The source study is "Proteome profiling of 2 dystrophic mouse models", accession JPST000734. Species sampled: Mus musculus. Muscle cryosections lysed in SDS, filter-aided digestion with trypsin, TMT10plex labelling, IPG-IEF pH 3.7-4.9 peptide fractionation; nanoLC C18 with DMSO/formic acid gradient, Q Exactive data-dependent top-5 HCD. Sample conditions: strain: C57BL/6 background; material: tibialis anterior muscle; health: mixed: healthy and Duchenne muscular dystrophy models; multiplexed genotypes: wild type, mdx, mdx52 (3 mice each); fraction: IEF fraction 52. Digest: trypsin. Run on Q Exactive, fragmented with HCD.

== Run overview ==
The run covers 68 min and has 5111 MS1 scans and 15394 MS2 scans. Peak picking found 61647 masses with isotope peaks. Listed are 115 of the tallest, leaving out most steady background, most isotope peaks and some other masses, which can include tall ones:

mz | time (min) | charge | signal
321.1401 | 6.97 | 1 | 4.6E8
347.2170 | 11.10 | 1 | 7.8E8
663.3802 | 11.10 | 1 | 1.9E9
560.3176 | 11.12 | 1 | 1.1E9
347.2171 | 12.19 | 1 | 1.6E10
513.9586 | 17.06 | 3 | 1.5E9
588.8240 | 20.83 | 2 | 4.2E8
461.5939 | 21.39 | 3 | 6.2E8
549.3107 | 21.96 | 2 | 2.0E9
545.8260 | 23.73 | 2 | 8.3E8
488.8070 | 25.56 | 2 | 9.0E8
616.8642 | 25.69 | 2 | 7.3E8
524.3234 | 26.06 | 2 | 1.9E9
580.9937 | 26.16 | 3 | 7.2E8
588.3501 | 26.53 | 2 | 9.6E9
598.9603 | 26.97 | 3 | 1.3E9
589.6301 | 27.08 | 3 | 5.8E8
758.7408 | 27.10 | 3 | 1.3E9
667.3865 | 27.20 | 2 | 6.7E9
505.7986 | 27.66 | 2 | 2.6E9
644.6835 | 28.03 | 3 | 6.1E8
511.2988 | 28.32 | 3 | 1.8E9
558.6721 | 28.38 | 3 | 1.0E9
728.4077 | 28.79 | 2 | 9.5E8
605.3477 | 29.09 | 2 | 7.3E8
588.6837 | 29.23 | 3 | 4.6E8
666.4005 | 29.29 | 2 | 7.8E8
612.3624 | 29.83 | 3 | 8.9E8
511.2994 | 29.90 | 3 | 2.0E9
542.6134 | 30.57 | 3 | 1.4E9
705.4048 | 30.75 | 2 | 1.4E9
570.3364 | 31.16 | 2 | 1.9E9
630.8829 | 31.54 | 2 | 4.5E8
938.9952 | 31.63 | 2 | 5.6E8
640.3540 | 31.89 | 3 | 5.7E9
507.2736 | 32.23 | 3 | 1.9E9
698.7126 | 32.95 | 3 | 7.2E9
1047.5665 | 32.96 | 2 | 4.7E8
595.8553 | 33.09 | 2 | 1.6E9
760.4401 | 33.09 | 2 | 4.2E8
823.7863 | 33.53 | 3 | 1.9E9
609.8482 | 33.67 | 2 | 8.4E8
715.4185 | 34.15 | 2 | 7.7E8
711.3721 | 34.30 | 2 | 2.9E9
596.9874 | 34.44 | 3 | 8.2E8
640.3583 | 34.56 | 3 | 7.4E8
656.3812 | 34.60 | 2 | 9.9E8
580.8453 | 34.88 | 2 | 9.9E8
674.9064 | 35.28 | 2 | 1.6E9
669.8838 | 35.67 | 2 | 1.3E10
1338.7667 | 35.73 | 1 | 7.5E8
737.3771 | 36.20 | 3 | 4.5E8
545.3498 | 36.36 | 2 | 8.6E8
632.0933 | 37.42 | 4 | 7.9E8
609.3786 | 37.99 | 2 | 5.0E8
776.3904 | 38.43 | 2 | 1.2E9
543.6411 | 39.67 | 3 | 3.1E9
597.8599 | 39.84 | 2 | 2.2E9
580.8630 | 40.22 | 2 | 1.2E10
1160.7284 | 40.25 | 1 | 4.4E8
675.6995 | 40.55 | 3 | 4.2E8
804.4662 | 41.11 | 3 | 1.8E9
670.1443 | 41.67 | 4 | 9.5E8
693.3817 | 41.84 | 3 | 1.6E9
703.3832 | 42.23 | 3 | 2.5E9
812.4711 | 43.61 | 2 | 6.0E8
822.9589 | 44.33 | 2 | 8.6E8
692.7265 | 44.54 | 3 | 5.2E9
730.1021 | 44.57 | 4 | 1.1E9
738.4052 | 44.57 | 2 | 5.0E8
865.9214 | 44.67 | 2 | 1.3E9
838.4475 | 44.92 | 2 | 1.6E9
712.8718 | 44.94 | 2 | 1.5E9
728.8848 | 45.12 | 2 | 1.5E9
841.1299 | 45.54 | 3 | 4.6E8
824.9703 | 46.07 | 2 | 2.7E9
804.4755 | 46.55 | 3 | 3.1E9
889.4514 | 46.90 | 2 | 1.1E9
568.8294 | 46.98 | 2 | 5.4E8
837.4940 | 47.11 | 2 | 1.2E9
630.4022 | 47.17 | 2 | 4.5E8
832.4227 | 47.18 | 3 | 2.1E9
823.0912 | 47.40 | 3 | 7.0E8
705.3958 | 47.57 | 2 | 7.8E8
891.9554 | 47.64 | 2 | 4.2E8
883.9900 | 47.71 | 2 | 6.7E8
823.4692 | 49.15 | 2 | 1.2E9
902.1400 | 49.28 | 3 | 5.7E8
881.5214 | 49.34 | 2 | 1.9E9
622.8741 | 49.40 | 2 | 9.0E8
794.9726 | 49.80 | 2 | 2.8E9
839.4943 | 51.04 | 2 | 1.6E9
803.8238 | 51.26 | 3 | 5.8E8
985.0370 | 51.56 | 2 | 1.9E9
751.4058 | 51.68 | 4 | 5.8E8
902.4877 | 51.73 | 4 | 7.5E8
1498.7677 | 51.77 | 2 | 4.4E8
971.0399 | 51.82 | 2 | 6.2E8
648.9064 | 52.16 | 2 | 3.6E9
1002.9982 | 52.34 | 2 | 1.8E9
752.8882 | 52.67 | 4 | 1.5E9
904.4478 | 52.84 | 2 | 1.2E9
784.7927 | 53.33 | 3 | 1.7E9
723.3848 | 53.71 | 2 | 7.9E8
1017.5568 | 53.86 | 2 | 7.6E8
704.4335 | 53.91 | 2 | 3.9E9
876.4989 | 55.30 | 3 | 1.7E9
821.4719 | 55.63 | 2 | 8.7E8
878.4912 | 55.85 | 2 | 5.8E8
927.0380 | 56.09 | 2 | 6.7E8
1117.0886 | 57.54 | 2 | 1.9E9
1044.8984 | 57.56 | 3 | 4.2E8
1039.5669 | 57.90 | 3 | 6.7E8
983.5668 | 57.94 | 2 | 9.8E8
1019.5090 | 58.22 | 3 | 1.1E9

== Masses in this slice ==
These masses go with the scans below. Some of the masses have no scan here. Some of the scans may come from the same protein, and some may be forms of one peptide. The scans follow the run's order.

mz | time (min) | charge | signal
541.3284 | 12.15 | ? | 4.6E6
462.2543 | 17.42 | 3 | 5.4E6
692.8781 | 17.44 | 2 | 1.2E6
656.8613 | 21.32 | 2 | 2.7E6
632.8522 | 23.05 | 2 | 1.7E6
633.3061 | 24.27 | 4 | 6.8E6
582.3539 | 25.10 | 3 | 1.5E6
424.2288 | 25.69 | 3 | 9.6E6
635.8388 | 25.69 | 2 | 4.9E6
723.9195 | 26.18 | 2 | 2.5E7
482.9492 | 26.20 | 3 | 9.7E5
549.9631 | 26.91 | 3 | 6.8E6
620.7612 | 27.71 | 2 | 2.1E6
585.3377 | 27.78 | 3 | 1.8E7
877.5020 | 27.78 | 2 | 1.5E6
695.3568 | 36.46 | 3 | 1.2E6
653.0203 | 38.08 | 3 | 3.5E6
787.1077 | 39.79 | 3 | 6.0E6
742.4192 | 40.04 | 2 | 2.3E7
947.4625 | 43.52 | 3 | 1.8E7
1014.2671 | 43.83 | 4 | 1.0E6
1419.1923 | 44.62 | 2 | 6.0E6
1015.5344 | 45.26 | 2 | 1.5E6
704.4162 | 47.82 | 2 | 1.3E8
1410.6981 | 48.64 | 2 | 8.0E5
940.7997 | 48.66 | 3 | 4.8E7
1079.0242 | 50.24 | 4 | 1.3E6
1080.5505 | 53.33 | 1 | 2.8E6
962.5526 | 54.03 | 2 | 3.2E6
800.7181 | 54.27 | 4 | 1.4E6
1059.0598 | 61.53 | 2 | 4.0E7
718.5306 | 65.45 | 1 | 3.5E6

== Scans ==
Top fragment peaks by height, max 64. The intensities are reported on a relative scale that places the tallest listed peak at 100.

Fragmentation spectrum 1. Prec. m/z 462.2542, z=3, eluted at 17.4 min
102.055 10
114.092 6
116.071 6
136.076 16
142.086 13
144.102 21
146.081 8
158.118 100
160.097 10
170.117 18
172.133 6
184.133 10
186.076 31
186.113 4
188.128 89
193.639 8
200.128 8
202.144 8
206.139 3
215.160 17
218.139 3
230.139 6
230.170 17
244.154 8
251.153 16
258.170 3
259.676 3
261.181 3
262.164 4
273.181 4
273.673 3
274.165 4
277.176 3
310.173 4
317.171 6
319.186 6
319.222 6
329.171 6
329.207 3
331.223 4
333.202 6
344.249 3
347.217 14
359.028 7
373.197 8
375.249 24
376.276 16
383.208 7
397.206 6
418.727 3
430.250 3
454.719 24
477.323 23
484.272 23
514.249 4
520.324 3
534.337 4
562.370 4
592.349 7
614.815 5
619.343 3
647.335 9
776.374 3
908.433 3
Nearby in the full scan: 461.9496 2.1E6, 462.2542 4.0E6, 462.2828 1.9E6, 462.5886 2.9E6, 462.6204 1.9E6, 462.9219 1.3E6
Interpretation: [+229.1629]-RDYEDTK[+229.1629]
Confidence: 98%
Alternative assignments: none in contention
Source protein: Nebulin (Neb, A0A571BF58)
Annotation: y1 376.276; y2 477.323; y3 592.349; b1++ 193.639; b2++ 251.153; b4++ 397.206; b5 908.433; b5++ 454.719; b2-NH3 484.272; b3-NH3 647.335; b4-NH3 776.374; imm(E) 102.055; imm(Y) 136.076; tag ion 230.170

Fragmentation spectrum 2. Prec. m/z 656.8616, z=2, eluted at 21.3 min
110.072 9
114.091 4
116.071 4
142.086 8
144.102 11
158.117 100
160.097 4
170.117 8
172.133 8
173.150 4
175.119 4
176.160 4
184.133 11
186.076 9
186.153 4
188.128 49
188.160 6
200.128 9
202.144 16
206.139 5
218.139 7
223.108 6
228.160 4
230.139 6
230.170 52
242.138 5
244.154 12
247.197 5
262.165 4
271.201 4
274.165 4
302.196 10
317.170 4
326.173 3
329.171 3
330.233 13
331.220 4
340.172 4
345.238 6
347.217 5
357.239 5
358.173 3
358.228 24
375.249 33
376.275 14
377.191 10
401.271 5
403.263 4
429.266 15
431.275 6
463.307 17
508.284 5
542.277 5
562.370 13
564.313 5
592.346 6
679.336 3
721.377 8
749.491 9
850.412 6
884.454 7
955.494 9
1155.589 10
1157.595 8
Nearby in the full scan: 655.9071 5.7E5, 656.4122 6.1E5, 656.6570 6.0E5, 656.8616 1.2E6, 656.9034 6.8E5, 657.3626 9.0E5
Interpretation: [+229.1629]-QAYEQ[+0.9840]SK[+229.1629]
Confidence: 98%
Alternative assignments: none in contention
Source protein: Nebulin (Neb, A0A571BF58)
Annotation: y1 376.275; y2 463.307; y3 592.346; y5 884.454; y6 955.494; b1 358.228; b2 429.266; b4 721.377; b5 850.412; a1 330.233; a2 401.271; tag ion 230.170

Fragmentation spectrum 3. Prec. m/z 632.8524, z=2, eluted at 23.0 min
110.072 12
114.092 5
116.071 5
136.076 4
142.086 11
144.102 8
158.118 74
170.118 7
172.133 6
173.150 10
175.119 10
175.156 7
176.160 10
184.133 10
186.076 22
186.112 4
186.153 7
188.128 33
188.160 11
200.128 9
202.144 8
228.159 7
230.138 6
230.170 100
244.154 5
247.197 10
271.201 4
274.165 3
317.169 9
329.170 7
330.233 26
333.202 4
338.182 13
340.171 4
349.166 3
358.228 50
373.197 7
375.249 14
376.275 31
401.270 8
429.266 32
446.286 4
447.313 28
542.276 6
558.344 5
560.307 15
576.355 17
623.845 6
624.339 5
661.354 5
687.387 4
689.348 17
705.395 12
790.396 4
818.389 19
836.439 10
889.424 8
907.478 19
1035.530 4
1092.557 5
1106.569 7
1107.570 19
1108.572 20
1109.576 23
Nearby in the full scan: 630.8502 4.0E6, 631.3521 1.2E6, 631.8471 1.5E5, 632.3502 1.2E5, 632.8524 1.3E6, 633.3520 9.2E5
Interpretation: [+229.1629]-QAMEEAK[+229.1629]
Confidence: 99%
Alternative assignments: none in contention
Source protein: Nebulin (Neb, A0A571BF58)
Annotation: y1 376.275; y2 447.313; y3 576.355; y4 705.395; y5 836.439; y6 907.478; b1 358.228; b2 429.266; b3 560.307; b4 689.348; b5 818.389; b6 889.424; y3-H2O 558.344; y4-H2O 687.387; a1 330.233; a2 401.270; a4 661.354; a5 790.396; precursor-H2O++ 623.845; precursor-NH3++ 624.339; tag ion 230.170

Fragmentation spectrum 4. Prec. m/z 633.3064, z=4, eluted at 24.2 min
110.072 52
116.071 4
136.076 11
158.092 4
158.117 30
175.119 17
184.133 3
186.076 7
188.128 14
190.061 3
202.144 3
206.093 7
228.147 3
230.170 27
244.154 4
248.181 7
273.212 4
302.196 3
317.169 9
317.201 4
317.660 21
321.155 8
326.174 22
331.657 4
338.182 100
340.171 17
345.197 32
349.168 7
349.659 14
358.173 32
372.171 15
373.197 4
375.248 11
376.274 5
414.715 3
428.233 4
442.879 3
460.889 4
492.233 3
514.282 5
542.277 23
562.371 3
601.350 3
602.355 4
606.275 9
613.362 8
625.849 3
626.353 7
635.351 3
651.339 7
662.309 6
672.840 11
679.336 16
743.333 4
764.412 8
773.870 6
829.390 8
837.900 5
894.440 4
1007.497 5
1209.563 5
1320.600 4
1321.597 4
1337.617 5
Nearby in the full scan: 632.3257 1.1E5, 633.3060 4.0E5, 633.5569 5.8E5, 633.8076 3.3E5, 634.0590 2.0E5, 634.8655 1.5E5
Interpretation: [+229.1629]-N[+0.9840]M[+15.9949]NHIQSDNEYK[+229.1629]QDYR
Confidence: 99%
Alternative assignments: none in contention
Source protein: Nebulin (Neb, A0A571BF58)
Annotation: y1 175.119; y2 338.182; y8++ 672.840; y10++ 773.870; y11++ 837.900; y12++ 894.440; b1 345.197; b2 492.233; b3 606.275; b4 743.333; b4++ 372.171; y1-NH3 158.092; y2-NH3 321.155; y11-NH3++ 829.390; b2-CH4SO 428.233; b3-CH4SO 542.277; b4-CH4SO 679.336; a1 317.201; K[+229.1629]QD internal 601.350; NEYK[+229.1629] internal 764.412; imm(H) 110.072; imm(Y) 136.076; tag ion 230.170

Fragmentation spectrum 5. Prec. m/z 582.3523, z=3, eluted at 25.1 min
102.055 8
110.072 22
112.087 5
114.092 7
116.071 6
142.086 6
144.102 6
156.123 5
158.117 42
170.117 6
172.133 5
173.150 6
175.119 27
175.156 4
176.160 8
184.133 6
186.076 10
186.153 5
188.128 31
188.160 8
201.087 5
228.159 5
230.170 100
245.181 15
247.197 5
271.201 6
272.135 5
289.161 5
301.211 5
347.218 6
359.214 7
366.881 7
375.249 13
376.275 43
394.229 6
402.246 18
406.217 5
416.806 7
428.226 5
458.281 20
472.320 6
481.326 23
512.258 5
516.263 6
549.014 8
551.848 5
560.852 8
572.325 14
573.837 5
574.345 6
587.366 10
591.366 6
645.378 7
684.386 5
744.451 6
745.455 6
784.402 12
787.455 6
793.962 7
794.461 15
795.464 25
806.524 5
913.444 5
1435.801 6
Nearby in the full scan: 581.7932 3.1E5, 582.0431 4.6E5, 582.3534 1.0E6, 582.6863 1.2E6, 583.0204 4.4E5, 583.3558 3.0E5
Interpretation: [+229.1629]-K[+100.0160]NPDEVK[+229.1629]K[+229.1629]
Confidence: 90%
Alternative assignments: none in contention
Source protein: Parvalbumin alpha (Pvalb, P32848)
Annotation: y1 376.275; y3++ 416.806; y4++ 481.326; y6++ 587.366; b1 458.281; b2 572.325; b4 784.402; b5 913.444; y4-H2O++ 472.320; imm(E) 102.055; tag ion 230.170

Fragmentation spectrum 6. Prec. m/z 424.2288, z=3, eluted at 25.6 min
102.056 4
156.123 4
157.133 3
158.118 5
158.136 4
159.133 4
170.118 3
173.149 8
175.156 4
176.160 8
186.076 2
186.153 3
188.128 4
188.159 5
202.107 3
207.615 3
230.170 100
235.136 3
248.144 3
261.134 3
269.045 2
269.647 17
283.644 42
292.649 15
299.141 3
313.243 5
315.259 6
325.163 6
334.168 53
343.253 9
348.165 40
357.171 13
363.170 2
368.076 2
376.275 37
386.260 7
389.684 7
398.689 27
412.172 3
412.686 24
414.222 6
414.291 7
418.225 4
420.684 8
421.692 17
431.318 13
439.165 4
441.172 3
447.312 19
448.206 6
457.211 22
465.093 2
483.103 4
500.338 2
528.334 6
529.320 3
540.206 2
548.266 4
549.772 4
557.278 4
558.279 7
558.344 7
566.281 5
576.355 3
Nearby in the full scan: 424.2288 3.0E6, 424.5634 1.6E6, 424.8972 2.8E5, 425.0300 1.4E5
Interpretation: [+229.1629]-LANEEAK[+229.1629] with a calcium ion in place of two protons (+37.947 Da); the site is not settled
Confidence: 90%
Alternative assignments: none in contention
Source protein: Nebulin (Neb, A0A571BF58)
Annotation: y1 376.275; y2 447.312; y3 576.355; b1 343.253; b2 414.291; b3 528.334; y3-H2O 558.344; y4-H2O++ 363.170; y5-NH3++ 420.684; a1 315.259; a3 500.338; precursor-H2O+++ 418.225; imm(E) 102.056; tag ion 230.170

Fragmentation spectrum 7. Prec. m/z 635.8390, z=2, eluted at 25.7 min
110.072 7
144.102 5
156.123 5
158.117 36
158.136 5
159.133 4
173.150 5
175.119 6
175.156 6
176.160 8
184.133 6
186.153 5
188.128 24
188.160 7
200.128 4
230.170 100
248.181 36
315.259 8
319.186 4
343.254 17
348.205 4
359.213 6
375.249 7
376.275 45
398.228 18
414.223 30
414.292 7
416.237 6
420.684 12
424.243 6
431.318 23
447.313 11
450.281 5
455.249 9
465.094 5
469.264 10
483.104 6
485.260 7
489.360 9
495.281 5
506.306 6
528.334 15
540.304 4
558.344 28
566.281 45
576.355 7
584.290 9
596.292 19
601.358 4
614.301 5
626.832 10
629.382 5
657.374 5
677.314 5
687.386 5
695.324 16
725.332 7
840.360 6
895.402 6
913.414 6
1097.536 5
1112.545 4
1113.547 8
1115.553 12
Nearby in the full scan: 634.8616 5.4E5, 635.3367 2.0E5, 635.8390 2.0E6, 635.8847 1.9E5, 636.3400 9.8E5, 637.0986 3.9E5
The same neutral mass as scan 6, in a different charge state and at about the same time. Shared peaks include that scan's b1, b2, b3, y1, y2 and y3.
Interpretation: [+229.1629]-LANEEAK[+229.1629] and a calcium ion in place of two protons (+37.947 Da), position not fixed by the fragments
Confidence: 90%
Alternative assignments: none in contention
Source protein: Nebulin (Neb, A0A571BF58)
Annotation: y1 376.275; y2 447.313; y3 576.355; b1 343.254; b2 414.292; b3 528.334; b4 695.324; b6 895.402; y3-H2O 558.344; y4-H2O 725.332; y5-NH3 840.360; y5-NH3++ 420.684; b4-H2O 677.314; a1 315.259; precursor-H2O++ 626.832; tag ion 230.170

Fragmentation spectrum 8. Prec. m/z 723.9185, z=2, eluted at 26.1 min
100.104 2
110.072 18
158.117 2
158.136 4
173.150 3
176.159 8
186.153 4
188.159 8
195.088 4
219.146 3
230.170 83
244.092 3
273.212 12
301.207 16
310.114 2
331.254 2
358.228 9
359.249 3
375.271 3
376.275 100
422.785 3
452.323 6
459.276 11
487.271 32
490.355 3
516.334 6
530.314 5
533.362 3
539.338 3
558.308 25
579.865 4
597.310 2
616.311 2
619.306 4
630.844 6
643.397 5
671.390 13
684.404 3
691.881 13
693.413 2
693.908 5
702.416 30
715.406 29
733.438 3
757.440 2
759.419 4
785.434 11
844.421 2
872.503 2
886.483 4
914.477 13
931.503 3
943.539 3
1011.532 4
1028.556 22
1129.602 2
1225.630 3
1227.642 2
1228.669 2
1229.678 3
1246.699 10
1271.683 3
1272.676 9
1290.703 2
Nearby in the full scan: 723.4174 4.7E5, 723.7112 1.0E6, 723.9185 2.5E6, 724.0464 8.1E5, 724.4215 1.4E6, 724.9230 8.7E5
Interpretation: [+229.1629]-AGEALNER[+0.9840]K[+229.1629]
Confidence: 90%
Alternative assignments: none in contention
Source protein: Nebulin (Neb, A0A571BF58)
Annotation: y1 376.275; y2 533.362; b1 301.207; b2 358.228; b3 487.271; b4 558.308; b5 671.390; b6 785.434; b7 914.477; y1-NH3 359.249; y2-NH3 516.334; y4-NH3 759.419; y5-NH3 872.503; y6-NH3 943.539; y8-NH3 1129.602; a1 273.212; a3 459.276; a4 530.314; a5 643.397; a6 757.440; a7 886.483; precursor-NH3++ 715.406; NE internal 244.092; tag ion 230.170

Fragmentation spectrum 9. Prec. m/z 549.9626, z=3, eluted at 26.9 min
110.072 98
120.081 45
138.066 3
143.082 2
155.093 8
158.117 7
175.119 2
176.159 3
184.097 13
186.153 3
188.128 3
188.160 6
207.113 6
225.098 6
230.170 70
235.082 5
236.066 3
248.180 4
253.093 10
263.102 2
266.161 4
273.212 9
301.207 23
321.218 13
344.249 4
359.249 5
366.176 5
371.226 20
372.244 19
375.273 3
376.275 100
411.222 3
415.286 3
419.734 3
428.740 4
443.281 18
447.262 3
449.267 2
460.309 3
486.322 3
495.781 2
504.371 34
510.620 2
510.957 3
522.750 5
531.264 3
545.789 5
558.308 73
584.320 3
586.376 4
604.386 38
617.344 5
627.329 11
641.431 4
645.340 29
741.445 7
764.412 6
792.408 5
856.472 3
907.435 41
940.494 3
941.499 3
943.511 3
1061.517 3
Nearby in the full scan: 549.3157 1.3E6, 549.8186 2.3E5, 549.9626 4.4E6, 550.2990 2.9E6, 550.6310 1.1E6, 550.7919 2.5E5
Interpretation: [+229.1629]-AAADSFDHK[+100.0160]K[+229.1629]
Confidence: 90%
Alternative assignments: none in contention
Source protein: Parvalbumin alpha (Pvalb, P32848)
Annotation: y1 376.275; y2 604.386; y3 741.445; y3++ 371.226; y4 856.472; y4++ 428.740; y6++ 545.789; b1 301.207; b2 372.244; b3 443.281; b4 558.308; b5 645.340; b6 792.408; b7 907.435; b8++ 522.750; y1-NH3 359.249; y2-H2O 586.376; y4-H2O++ 419.734; b5-H2O 627.329; a1 273.212; a2 344.249; a3 415.286; a5 617.344; a6 764.412; AA internal 143.082; DH-CO internal 225.098; DH internal 253.093; FD internal 263.102; HK[+100.0160] internal 366.176; imm(H) 110.072; imm(F) 120.081; tag ion 230.170

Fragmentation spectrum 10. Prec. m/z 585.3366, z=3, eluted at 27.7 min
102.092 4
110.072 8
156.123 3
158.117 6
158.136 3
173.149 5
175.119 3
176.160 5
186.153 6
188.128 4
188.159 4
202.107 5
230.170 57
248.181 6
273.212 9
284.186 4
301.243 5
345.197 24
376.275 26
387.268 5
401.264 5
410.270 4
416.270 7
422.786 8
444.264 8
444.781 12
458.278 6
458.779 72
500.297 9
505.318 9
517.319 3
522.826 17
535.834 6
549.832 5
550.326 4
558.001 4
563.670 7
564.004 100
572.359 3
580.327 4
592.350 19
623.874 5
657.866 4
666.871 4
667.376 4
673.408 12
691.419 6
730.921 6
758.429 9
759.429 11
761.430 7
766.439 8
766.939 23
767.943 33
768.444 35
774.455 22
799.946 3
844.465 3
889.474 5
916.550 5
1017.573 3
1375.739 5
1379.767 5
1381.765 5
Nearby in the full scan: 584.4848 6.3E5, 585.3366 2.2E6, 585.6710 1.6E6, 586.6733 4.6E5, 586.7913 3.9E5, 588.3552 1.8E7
Interpretation: [+229.1629]-DVK[+229.1629]DM[+15.9949]VSEK[+229.1629]
Confidence: 99%
Alternative assignments: none in contention
Source protein: Nebulin (Neb, A0A571BF58)
Annotation: y1 376.275; y2 505.318; y3 592.350; y4 691.419; b1 345.197; b2 444.264; b3++ 401.264; b4 916.550; b4++ 458.779; y4-H2O 673.408; y5-CH4SO 774.455; a2 416.270; precursor-CH4SO+++ 564.004; VK[+229.1629]D internal 572.359; tag ion 230.170

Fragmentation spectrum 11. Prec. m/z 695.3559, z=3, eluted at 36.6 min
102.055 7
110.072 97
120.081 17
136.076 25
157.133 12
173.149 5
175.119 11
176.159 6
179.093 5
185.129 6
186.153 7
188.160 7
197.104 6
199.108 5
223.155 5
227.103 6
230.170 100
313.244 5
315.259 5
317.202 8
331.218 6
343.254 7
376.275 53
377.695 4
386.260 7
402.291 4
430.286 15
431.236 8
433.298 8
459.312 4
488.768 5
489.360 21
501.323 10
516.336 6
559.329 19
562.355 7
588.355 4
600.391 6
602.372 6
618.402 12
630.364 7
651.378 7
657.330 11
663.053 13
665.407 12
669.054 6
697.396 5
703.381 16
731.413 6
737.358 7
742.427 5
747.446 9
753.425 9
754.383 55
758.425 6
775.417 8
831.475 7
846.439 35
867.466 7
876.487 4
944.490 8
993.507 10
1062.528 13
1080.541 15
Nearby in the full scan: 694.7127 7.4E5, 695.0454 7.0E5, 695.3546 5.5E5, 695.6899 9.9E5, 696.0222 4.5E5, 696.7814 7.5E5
Interpretation: [+229.1629]-TVATEDFSHLPPEQQR
Confidence: 99%
Alternative assignments: none in contention
Source protein: Cdc42-interacting protein 4 (Trip10, Q8CJ53)
Annotation: y1 175.119; y3 431.236; y5 657.330; y6 754.383; y6++ 377.695; y7 867.466; b1 331.218; b2 430.286; b3 501.323; b4 602.372; b5 731.413; b6 846.439; b7 993.507; b8 1080.541; y6-NH3 737.358; b8-H2O 1062.528; a2 402.291; PE-CO internal 199.108; PE internal 227.103; imm(E) 102.055; imm(H) 110.072; imm(F) 120.081; tag ion 230.170

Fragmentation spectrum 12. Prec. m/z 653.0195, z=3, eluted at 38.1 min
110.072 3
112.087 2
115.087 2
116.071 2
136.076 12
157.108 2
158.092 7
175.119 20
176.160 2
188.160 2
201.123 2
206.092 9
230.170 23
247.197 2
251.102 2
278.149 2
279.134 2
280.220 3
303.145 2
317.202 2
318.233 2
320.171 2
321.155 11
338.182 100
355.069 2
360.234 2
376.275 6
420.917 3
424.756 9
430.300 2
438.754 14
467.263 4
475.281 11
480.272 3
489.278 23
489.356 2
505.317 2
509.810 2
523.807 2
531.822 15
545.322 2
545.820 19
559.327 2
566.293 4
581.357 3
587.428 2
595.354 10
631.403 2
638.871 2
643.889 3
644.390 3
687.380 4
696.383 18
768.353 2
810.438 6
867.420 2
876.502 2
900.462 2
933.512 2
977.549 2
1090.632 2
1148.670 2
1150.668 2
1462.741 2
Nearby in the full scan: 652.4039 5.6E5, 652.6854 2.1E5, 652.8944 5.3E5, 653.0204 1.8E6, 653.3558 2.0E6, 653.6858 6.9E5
Interpretation: [+229.1629]-K[+229.1629]C[+57.0215]Q[+0.9840]TLVSDIDYR
Confidence: 99%
Alternative assignments: none in contention
Source protein: Nebulin (Neb, A0A571BF58)
Annotation: y1 175.119; y2 338.182; y4 566.293; y6 768.353; y7 867.420; b1 587.428; b3 876.502; b3++ 438.754; b4 977.549; b4++ 489.278; b5 1090.632; b5++ 545.820; b6++ 595.354; b7++ 638.871; b8++ 696.383; b10++ 810.438; y1-H2O 157.108; y1-NH3 158.092; y2-H2O 320.171; y2-NH3 321.155; b4-H2O++ 480.272; b8-H2O++ 687.380; imm(R-NH3) 112.087; imm(Y) 136.076; tag ion 230.170

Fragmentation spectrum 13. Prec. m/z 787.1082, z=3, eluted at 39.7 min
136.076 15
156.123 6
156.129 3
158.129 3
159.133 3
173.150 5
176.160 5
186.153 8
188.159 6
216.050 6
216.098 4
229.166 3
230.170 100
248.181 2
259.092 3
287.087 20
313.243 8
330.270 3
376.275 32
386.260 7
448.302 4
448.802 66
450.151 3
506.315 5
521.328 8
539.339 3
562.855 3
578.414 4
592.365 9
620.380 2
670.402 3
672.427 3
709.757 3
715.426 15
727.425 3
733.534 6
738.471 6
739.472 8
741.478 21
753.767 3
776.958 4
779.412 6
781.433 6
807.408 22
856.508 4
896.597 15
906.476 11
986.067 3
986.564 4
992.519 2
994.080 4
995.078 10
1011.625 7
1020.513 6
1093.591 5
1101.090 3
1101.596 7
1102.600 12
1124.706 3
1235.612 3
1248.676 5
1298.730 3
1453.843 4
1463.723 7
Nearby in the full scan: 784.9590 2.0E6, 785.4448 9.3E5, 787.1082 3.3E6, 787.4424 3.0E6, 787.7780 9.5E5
Interpretation: [+229.1629]-DAYK[+100.0160]VNTNLDYK[+229.1629]K[+229.1629]
Confidence: 85%
Alternative assignments: none in contention
Source protein: Nebulin (Neb, A0A571BF58)
Annotation: y1 376.275; y2 733.534; y3 896.597; y3++ 448.802; y4 1011.625; y4++ 506.315; y5 1124.706; y5++ 562.855; y7++ 670.402; y8 1453.843; y8++ 727.425; y9++ 776.958; b4 807.408; b5 906.476; b6 1020.513; b8 1235.612; b10 1463.723; b12++ 992.519; a4 779.412; precursor-NH3+++ 781.433; imm(Y) 136.076; tag ion 230.170

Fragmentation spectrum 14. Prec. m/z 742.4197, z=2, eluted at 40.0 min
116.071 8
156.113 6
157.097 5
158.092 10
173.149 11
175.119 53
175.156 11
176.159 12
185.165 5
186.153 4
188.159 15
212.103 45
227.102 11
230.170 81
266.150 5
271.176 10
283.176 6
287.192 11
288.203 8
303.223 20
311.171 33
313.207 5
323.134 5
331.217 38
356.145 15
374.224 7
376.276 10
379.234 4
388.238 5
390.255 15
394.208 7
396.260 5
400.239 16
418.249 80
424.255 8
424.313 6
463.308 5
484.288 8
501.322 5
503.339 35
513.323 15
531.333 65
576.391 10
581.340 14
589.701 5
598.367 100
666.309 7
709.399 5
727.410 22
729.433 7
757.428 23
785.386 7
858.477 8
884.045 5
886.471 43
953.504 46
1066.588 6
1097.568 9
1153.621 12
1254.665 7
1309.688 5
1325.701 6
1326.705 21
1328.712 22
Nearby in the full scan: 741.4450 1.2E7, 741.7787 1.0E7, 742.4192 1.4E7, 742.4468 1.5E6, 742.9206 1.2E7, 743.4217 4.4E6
Interpretation: [+229.1629]-TSLPEEPNVIR
Confidence: 99%
Alternative assignments: none in contention
Source protein: Nebulin (Neb, A0A571BF58)
Annotation: y1 175.119; y2 288.203; y5 598.367; y6 727.410; y8 953.504; y9 1066.588; y10 1153.621; b1 331.217; b2 418.249; b3 531.333; b5 757.428; b6 886.471; b8 1097.568; y1-NH3 158.092; y2-NH3 271.176; y4-NH3 484.288; y5-NH3 581.340; y6-H2O 709.399; b2-H2O 400.239; b3-H2O 513.323; a1 303.223; a2 390.255; a3 503.339; a5 729.433; a6 858.477; PN internal 212.103; PE internal 227.102; PNV internal 311.171; PEE internal 356.145; PNVI internal 424.255; PEEPNV internal 666.309; tag ion 230.170

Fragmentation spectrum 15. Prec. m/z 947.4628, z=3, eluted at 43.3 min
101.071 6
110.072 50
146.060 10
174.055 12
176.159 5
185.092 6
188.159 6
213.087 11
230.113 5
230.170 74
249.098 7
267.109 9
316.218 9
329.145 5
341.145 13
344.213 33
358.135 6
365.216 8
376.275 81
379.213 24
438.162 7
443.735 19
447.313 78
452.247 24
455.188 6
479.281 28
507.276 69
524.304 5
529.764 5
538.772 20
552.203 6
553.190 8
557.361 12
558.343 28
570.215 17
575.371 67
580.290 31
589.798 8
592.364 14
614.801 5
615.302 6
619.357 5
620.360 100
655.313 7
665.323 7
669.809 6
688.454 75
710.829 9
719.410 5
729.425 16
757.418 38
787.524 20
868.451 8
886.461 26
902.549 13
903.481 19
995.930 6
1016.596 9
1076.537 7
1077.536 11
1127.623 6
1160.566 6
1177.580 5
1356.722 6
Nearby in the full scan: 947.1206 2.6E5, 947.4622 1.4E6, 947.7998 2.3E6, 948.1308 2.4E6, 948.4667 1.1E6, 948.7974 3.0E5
Interpretation: [+229.1629]-NYLHEW[+3.9949]TC[+57.0215]M[+15.9949]PDQNDVIQAK[+229.1629]
Confidence: 90%
Alternative assignments: none in contention
Source protein: Nebulin (Neb, A0A571BF58)
Annotation: y1 376.275; y2 447.313; y3 575.371; y4 688.454; y5 787.524; y6 902.549; y7 1016.596; y10 1356.722; b1 344.213; b2 507.276; b3 620.360; b4 757.418; b4++ 379.213; b5 886.461; b5++ 443.735; b6 1076.537; b6++ 538.772; b7 1177.580; y3-H2O 557.361; y3-NH3 558.343; y8-NH3 1127.623; b5-H2O 868.451; b6-H2O++ 529.764; b7-NH3 1160.566; b7-H2O++ 580.290; a1 316.218; a2 479.281; a3 592.364; a4 729.425; PD-CO internal 185.092; PD internal 213.087; HE-H2O internal 249.098; HE internal 267.109; NDV internal 329.145; PDQ internal 341.145; DQN internal 358.135; PDQN internal 455.188; PDQND internal 570.215; imm(Q) 101.071; imm(H) 110.072; tag ion 230.170

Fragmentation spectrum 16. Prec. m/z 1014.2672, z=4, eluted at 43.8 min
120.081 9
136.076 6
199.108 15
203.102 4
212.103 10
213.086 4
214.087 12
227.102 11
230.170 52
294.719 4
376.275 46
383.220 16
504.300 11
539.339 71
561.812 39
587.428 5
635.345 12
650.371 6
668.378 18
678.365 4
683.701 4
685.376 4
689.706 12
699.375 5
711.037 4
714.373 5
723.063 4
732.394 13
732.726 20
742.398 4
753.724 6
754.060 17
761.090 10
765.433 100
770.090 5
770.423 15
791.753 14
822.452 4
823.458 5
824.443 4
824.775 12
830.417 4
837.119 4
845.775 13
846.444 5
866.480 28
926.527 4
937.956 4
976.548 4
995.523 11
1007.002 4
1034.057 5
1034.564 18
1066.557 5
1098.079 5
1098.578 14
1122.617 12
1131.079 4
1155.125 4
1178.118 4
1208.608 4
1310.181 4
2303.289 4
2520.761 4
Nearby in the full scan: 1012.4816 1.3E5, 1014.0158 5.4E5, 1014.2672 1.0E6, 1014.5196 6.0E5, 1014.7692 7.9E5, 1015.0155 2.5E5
Interpretation: [+229.1629]-K[+229.1629]YQEDFENM[+15.9949]K[+229.1629]DQIYFM[+15.9949]QTETPEYK[+229.1629]
Confidence: 99%
Alternative assignments: none in contention
Source protein: Nebulin (Neb, A0A571BF58)
Annotation: y1 376.275; y2 539.339; y3 668.378; y4 765.433; y4++ 383.220; y5 866.480; y6 995.523; b1 587.428; b4++ 504.300; b5 1122.617; b5++ 561.812; b6++ 635.345; b11++ 1066.557; b12+++ 754.060; b13+++ 791.753; y3-H2O 650.371; b13-H2O++ 1178.118; TP internal 199.108; PE internal 227.102; imm(F) 120.081; imm(Y) 136.076; tag ion 230.170

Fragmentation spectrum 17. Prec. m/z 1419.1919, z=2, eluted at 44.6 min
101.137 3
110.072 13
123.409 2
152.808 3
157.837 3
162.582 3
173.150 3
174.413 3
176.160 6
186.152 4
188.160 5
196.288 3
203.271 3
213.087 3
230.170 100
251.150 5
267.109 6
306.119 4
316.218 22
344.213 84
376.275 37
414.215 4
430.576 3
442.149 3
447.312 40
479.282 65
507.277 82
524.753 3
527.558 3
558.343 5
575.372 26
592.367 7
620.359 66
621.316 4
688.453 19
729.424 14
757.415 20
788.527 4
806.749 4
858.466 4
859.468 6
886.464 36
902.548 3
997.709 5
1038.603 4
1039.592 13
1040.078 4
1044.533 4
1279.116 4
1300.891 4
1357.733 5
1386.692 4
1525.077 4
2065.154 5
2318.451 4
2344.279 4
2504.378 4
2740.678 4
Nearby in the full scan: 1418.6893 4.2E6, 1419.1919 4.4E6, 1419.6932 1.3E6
Interpretation: [+229.1629]-NYLHEWTC[+57.0215]M[+15.9949]PDQNDVIQAK[+229.1629] selected as M+1
Confidence: 45%
Alternative assignments: [+229.1629]-NYLHEWTC[+57.0215]M[+15.9949]PDQN[+0.9840]DVIQAK[+229.1629], probability 30%; [+229.1629]-NYLHEWTC[+57.0215]M[+15.9949]PDQ[+0.9840]NDVIQAK[+229.1629], probability 15%
Source protein: Nebulin (Neb, A0A571BF58)
Annotation for the leading candidate: y1 376.275; y2 447.312; y3 575.372; y4 688.453; y6 902.548; b1 344.213; b2 507.277; b3 620.359; b4 757.415; b5 886.464; y3-NH3 558.343; a1 316.218; a2 479.282; a3 592.367; a4 729.424; a5 858.466; precursor-CH4SO++ 1386.692; PD internal 213.087; LH internal 251.150; HE internal 267.109; YLH internal 414.215; imm(H) 110.072; tag ion 230.170; a5 isotope 859.468

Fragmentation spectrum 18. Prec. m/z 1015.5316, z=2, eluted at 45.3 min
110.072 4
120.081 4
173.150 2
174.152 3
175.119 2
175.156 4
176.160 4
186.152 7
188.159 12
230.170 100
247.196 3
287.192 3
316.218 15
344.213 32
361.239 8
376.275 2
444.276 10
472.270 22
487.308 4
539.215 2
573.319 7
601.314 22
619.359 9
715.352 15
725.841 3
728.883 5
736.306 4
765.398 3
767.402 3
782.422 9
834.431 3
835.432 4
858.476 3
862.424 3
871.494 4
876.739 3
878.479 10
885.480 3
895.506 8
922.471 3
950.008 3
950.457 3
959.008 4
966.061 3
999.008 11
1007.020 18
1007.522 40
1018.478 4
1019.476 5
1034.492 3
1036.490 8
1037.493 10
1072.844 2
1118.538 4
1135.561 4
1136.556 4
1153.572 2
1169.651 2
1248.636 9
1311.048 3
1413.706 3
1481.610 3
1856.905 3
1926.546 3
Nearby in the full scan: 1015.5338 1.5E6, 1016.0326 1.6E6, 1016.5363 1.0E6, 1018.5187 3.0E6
Interpretation: [+229.1629]-NQENFSSVLYK[+229.1629]EN
Confidence: 99%
Alternative assignments: none in contention
Source protein: Nebulin (Neb, A0A571BF58)
Annotation: y3 619.359; y4 782.422; y5 895.506; b1 344.213; b2 472.270; b3 601.314; b4 715.352; b5 862.424; b7 1036.490; b8 1135.561; b9 1248.636; y4-NH3 765.398; y5-NH3 878.479; b7-H2O 1018.478; b8-NH3 1118.538; a1 316.218; a2 444.276; a3 573.319; a5 834.431; precursor-NH3++ 1007.020; K[+229.1629]E internal 487.308; imm(F) 120.081; tag ion 230.170; precursor-NH3++ isotope 1007.522; b7-H2O isotope 1019.476; b7 isotope 1037.493; b8 isotope 1136.556

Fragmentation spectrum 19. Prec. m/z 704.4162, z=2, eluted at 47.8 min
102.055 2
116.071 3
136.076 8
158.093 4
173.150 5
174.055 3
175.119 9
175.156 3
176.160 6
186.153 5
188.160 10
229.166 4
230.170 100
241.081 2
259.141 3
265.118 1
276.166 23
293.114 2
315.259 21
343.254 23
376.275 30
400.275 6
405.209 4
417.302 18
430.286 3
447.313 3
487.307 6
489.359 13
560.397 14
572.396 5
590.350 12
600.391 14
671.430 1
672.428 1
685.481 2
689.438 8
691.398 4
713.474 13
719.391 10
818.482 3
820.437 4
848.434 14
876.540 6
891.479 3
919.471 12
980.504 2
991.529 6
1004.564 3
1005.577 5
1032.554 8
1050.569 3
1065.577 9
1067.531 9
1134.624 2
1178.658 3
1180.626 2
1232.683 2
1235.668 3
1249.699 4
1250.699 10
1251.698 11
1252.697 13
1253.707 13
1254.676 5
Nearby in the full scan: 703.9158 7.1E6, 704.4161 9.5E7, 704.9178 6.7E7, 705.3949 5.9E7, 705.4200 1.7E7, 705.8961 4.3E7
Interpretation: [+229.1629]-LGW[+3.9949]EEALK[+229.1629]
Confidence: 90%
Alternative assignments: none in contention
Source protein: Nebulin (Neb, A0A571BF58)
Annotation: y1 376.275; y2 489.359; y3 560.397; y4 689.438; y5 818.482; y7 1065.577; b1 343.254; b2 400.275; b3 590.350; b4 719.391; b5 848.434; b6 919.471; b7 1032.554; y4-H2O 671.430; y6-NH3 991.529; a1 315.259; a4 691.398; a5 820.437; a6 891.479; a7 1004.564; imm(E) 102.055; tag ion 230.170

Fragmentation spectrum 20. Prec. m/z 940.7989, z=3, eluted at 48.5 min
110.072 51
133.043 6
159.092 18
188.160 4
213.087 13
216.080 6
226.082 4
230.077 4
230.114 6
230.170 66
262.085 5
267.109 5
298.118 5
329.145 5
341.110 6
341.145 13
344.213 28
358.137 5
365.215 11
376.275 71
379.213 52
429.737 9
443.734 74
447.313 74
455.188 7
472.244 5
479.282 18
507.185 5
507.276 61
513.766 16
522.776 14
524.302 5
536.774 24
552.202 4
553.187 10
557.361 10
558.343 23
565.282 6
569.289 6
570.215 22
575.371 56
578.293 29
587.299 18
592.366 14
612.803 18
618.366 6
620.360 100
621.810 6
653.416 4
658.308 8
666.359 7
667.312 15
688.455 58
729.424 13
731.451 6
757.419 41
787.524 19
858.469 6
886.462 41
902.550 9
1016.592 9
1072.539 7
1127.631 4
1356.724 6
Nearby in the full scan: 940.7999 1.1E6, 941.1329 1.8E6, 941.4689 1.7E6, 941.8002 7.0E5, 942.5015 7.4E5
Compared with scan 15, the neutral mass is about 19.99 Da lighter. Shared peaks include that scan's y1, y2, y3, y4, y5, y6, y7 and y10.
Interpretation: [+229.1629]-NYLHEWTC[+57.0215]MPDQNDVIQAK[+229.1629]
Confidence: 99%
Alternative assignments: none in contention
Source protein: Nebulin (Neb, A0A571BF58)
Annotation: y1 376.275; y2 447.313; y3 575.371; y4 688.455; y5 787.524; y6 902.550; y7 1016.592; y10 1356.724; b1 344.213; b2 507.276; b3 620.360; b4 757.419; b4++ 379.213; b5 886.462; b5++ 443.734; b6 1072.539; b6++ 536.774; b7++ 587.299; b8++ 667.312; y3-H2O 557.361; y3-NH3 558.343; y8-NH3 1127.631; b7-H2O++ 578.293; b8-H2O++ 658.308; a2 479.282; a3 592.366; a4 729.424; a5 858.469; PD internal 213.087; ND internal 230.077; TC[+57.0215] internal 262.085; HE internal 267.109; NDV internal 329.145; PDQ internal 341.145; DQN internal 358.137; PDQN internal 455.188; PDQND internal 570.215; imm(H) 110.072; imm(C(cam)) 133.043; imm(W) 159.092; tag ion 230.170

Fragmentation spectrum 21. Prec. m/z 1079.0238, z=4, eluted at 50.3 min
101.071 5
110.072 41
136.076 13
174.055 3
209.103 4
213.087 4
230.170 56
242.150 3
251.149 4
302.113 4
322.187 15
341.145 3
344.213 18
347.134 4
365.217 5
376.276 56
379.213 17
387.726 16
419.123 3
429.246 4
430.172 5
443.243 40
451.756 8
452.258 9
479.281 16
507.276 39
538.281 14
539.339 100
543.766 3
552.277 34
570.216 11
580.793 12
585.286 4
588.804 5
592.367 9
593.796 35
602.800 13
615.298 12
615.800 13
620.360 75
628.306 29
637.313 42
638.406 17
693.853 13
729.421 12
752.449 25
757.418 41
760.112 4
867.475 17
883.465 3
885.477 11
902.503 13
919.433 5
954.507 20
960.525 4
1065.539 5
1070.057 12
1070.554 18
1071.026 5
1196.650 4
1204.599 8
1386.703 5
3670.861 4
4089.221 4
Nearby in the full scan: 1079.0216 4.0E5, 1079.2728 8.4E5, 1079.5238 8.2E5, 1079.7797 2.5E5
Interpretation: [+229.1629]-NYLHQWTC[+57.0215]LPDQNDVIHARQAYDLQSDNM[+15.9949]YK[+229.1629] selected as M+2
Confidence: 25%
Alternative assignments: [+229.1629]-NYLHQW[+15.9949]TC[+57.0215]LPDQNDVIHARQAYDLQSDNMYK[+229.1629] selected as M+2, probability 15%; [+229.1629]-NYLHQWTC[+57.0215]LPDQN[+0.9840]DVIHARQAYDLQSDNM[+15.9949]YK[+229.1629] selected as M+1, probability 5%
Source protein: Nebulin (Neb, A0A571BF58), if the peptide is right
Annotation for the leading candidate: y1 376.276; y2 539.339; b1 344.213; b2 507.276; b3 620.360; b4 757.418; b4++ 379.213; b5 885.477; b5++ 443.243; b5-H2O 867.475; a2 479.281; a3 592.367; a4 729.421; HA internal 209.103; PD internal 213.087; LQ internal 242.150; LH internal 251.149; IHA internal 322.187; PDQ internal 341.145; PDQND internal 570.216; imm(Q) 101.071; imm(H) 110.072; imm(Y) 136.076; tag ion 230.170

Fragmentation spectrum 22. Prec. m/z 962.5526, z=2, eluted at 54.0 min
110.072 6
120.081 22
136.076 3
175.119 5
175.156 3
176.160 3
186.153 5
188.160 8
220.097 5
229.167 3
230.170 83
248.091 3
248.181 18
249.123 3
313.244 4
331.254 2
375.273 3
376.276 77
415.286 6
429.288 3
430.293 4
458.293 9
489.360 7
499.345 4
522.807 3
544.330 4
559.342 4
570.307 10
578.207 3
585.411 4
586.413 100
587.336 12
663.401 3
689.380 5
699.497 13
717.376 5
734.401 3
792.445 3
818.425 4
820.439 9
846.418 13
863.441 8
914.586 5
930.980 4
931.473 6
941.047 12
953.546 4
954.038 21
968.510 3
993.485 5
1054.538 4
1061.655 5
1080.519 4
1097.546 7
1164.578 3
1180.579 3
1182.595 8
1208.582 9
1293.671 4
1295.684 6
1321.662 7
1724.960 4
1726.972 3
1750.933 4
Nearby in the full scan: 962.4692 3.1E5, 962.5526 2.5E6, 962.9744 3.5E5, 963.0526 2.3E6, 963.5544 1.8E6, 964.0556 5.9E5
Interpretation: [+229.1629]-K[+100.0160]EFEFSQLPLK[+229.1629]
Confidence: 90%
Alternative assignments: none in contention
Source protein: Signal recognition particle receptor subunit beta (Srprb, P47758)
Annotation: y1 376.276; y2 489.360; y3 586.413; y4 699.497; y6 914.586; y7 1061.655; b4 863.441; y8-NH3++ 587.336; b5-NH3 993.485; b8-NH3 1321.662; precursor-H2O++ 953.546; precursor-NH3++ 954.038; imm(F) 120.081; tag ion 230.170

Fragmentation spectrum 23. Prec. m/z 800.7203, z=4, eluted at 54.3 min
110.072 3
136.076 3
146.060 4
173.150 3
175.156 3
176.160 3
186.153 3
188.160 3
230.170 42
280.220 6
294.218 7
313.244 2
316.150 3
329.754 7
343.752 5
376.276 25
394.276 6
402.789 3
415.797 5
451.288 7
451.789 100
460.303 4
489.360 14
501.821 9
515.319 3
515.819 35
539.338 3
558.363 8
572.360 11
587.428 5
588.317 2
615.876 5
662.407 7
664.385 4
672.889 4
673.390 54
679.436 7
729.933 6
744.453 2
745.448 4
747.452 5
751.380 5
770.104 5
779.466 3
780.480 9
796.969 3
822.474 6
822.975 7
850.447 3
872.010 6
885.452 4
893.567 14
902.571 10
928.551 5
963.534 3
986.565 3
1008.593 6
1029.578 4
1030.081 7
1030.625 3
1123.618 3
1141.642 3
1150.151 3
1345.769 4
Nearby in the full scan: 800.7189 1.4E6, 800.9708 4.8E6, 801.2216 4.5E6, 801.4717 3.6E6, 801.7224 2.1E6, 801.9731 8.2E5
Interpretation: [+229.1629]-K[+229.1629]VTDQISDIVYK[+229.1629]DDLTWLK[+229.1629] selected as M+3
Confidence: 99%
Alternative assignments: none in contention
Source protein: Nebulin (Neb, A0A571BF58)
Annotation: y1 376.276; y2 489.360; b1 587.428; b1++ 294.218; b2++ 343.752; b3++ 394.276; b4 902.571; b4++ 451.789; b5 1030.625; b5++ 515.819; b6++ 572.360; b7++ 615.876; b8 1345.769; b8++ 673.390; b9++ 729.933; b10++ 779.466; b14+++ 770.104; b8-H2O++ 664.385; VTD internal 316.150; K[+229.1629]DD internal 588.317; YK[+229.1629]DD internal 751.380; imm(Y) 136.076; tag ion 230.170

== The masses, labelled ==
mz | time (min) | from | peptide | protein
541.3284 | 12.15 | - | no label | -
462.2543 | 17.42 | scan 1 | [+229.1629]-RDYEDTK[+229.1629] | Neb
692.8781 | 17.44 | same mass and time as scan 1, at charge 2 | [+229.1629]-RDYEDTK[+229.1629] | Neb
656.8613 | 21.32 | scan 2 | [+229.1629]-QAYEQ[+0.9840]SK[+229.1629] | Neb
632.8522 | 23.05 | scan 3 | [+229.1629]-QAMEEAK[+229.1629] | Neb
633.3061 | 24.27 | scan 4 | [+229.1629]-N[+0.9840]M[+15.9949]NHIQSDNEYK[+229.1629]QDYR | Neb
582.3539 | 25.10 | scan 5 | [+229.1629]-K[+100.0160]NPDEVK[+229.1629]K[+229.1629] | Pvalb
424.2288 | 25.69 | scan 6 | [+229.1629]-LANEEAK[+229.1629] with a calcium ion in place of two protons (+37.947 Da) (unlocalised) | Neb
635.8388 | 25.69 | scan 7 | [+229.1629]-LANEEAK[+229.1629], carrying a calcium ion in place of two protons (+37.947 Da) at an undetermined site | Neb
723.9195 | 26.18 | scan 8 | [+229.1629]-AGEALNER[+0.9840]K[+229.1629] | Neb
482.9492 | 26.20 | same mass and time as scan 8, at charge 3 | [+229.1629]-AGEALNER[+0.9840]K[+229.1629] | Neb
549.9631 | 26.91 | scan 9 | [+229.1629]-AAADSFDHK[+100.0160]K[+229.1629] | Pvalb
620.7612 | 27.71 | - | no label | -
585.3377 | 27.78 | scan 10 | [+229.1629]-DVK[+229.1629]DM[+15.9949]VSEK[+229.1629] | Neb
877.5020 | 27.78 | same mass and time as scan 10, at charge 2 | [+229.1629]-DVK[+229.1629]DM[+15.9949]VSEK[+229.1629] | Neb
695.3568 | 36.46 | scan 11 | [+229.1629]-TVATEDFSHLPPEQQR | Trip10
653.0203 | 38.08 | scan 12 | [+229.1629]-K[+229.1629]C[+57.0215]Q[+0.9840]TLVSDIDYR | Neb
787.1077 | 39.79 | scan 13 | [+229.1629]-DAYK[+100.0160]VNTNLDYK[+229.1629]K[+229.1629] | Neb
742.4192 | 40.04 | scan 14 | [+229.1629]-TSLPEEPNVIR | Neb
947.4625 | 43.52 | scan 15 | [+229.1629]-NYLHEW[+3.9949]TC[+57.0215]M[+15.9949]PDQNDVIQAK[+229.1629] | Neb
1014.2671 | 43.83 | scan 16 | [+229.1629]-K[+229.1629]YQEDFENM[+15.9949]K[+229.1629]DQIYFM[+15.9949]QTETPEYK[+229.1629] | Neb
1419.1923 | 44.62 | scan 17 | [+229.1629]-NYLHEWTC[+57.0215]M[+15.9949]PDQNDVIQAK[+229.1629] selected as M+1 (uncertain) | Neb
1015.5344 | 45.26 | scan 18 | [+229.1629]-NQENFSSVLYK[+229.1629]EN | Neb
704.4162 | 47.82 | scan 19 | [+229.1629]-LGW[+3.9949]EEALK[+229.1629] | Neb
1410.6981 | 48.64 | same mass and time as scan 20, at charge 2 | [+229.1629]-NYLHEWTC[+57.0215]MPDQNDVIQAK[+229.1629] | Neb
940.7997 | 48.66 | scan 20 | [+229.1629]-NYLHEWTC[+57.0215]MPDQNDVIQAK[+229.1629] | Neb
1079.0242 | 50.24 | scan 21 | [+229.1629]-NYLHQWTC[+57.0215]LPDQNDVIHARQAYDLQSDNM[+15.9949]YK[+229.1629] selected as M+2 (only a guess) | Neb, if the peptide is right
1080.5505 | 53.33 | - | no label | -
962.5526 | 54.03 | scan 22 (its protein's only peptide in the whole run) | [+229.1629]-K[+100.0160]EFEFSQLPLK[+229.1629] | Srprb (rests on one peptide)
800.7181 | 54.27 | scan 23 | [+229.1629]-K[+229.1629]VTDQISDIVYK[+229.1629]DDLTWLK[+229.1629] selected as M+3 | Neb
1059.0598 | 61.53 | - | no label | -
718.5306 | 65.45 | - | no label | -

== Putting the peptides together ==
- Scans 1, 2, 3, 4, 6, 7, 8, 10, 12, 13, 14, 15, 16, 17, 18, 19, 20 and 23: 15 peptides of Nebulin (Neb, A0A571BF58). These scans cover residues 306-329, 1458-1466, 1817-1823, 2153-2168, 2269-2276, 2998-3004, 3484-3490, 4795-4825, 5259-5265, 5300-5310, 5558-5576, 5945-5953, 6296-6308 and 7059-7071 of its 7523 residues. Scan 21 may belong here too.
- Scans 5 and 9: 2 peptides of Parvalbumin alpha (Pvalb, P32848). These scans cover residues 20-29 and 39-46 of its 110 residues.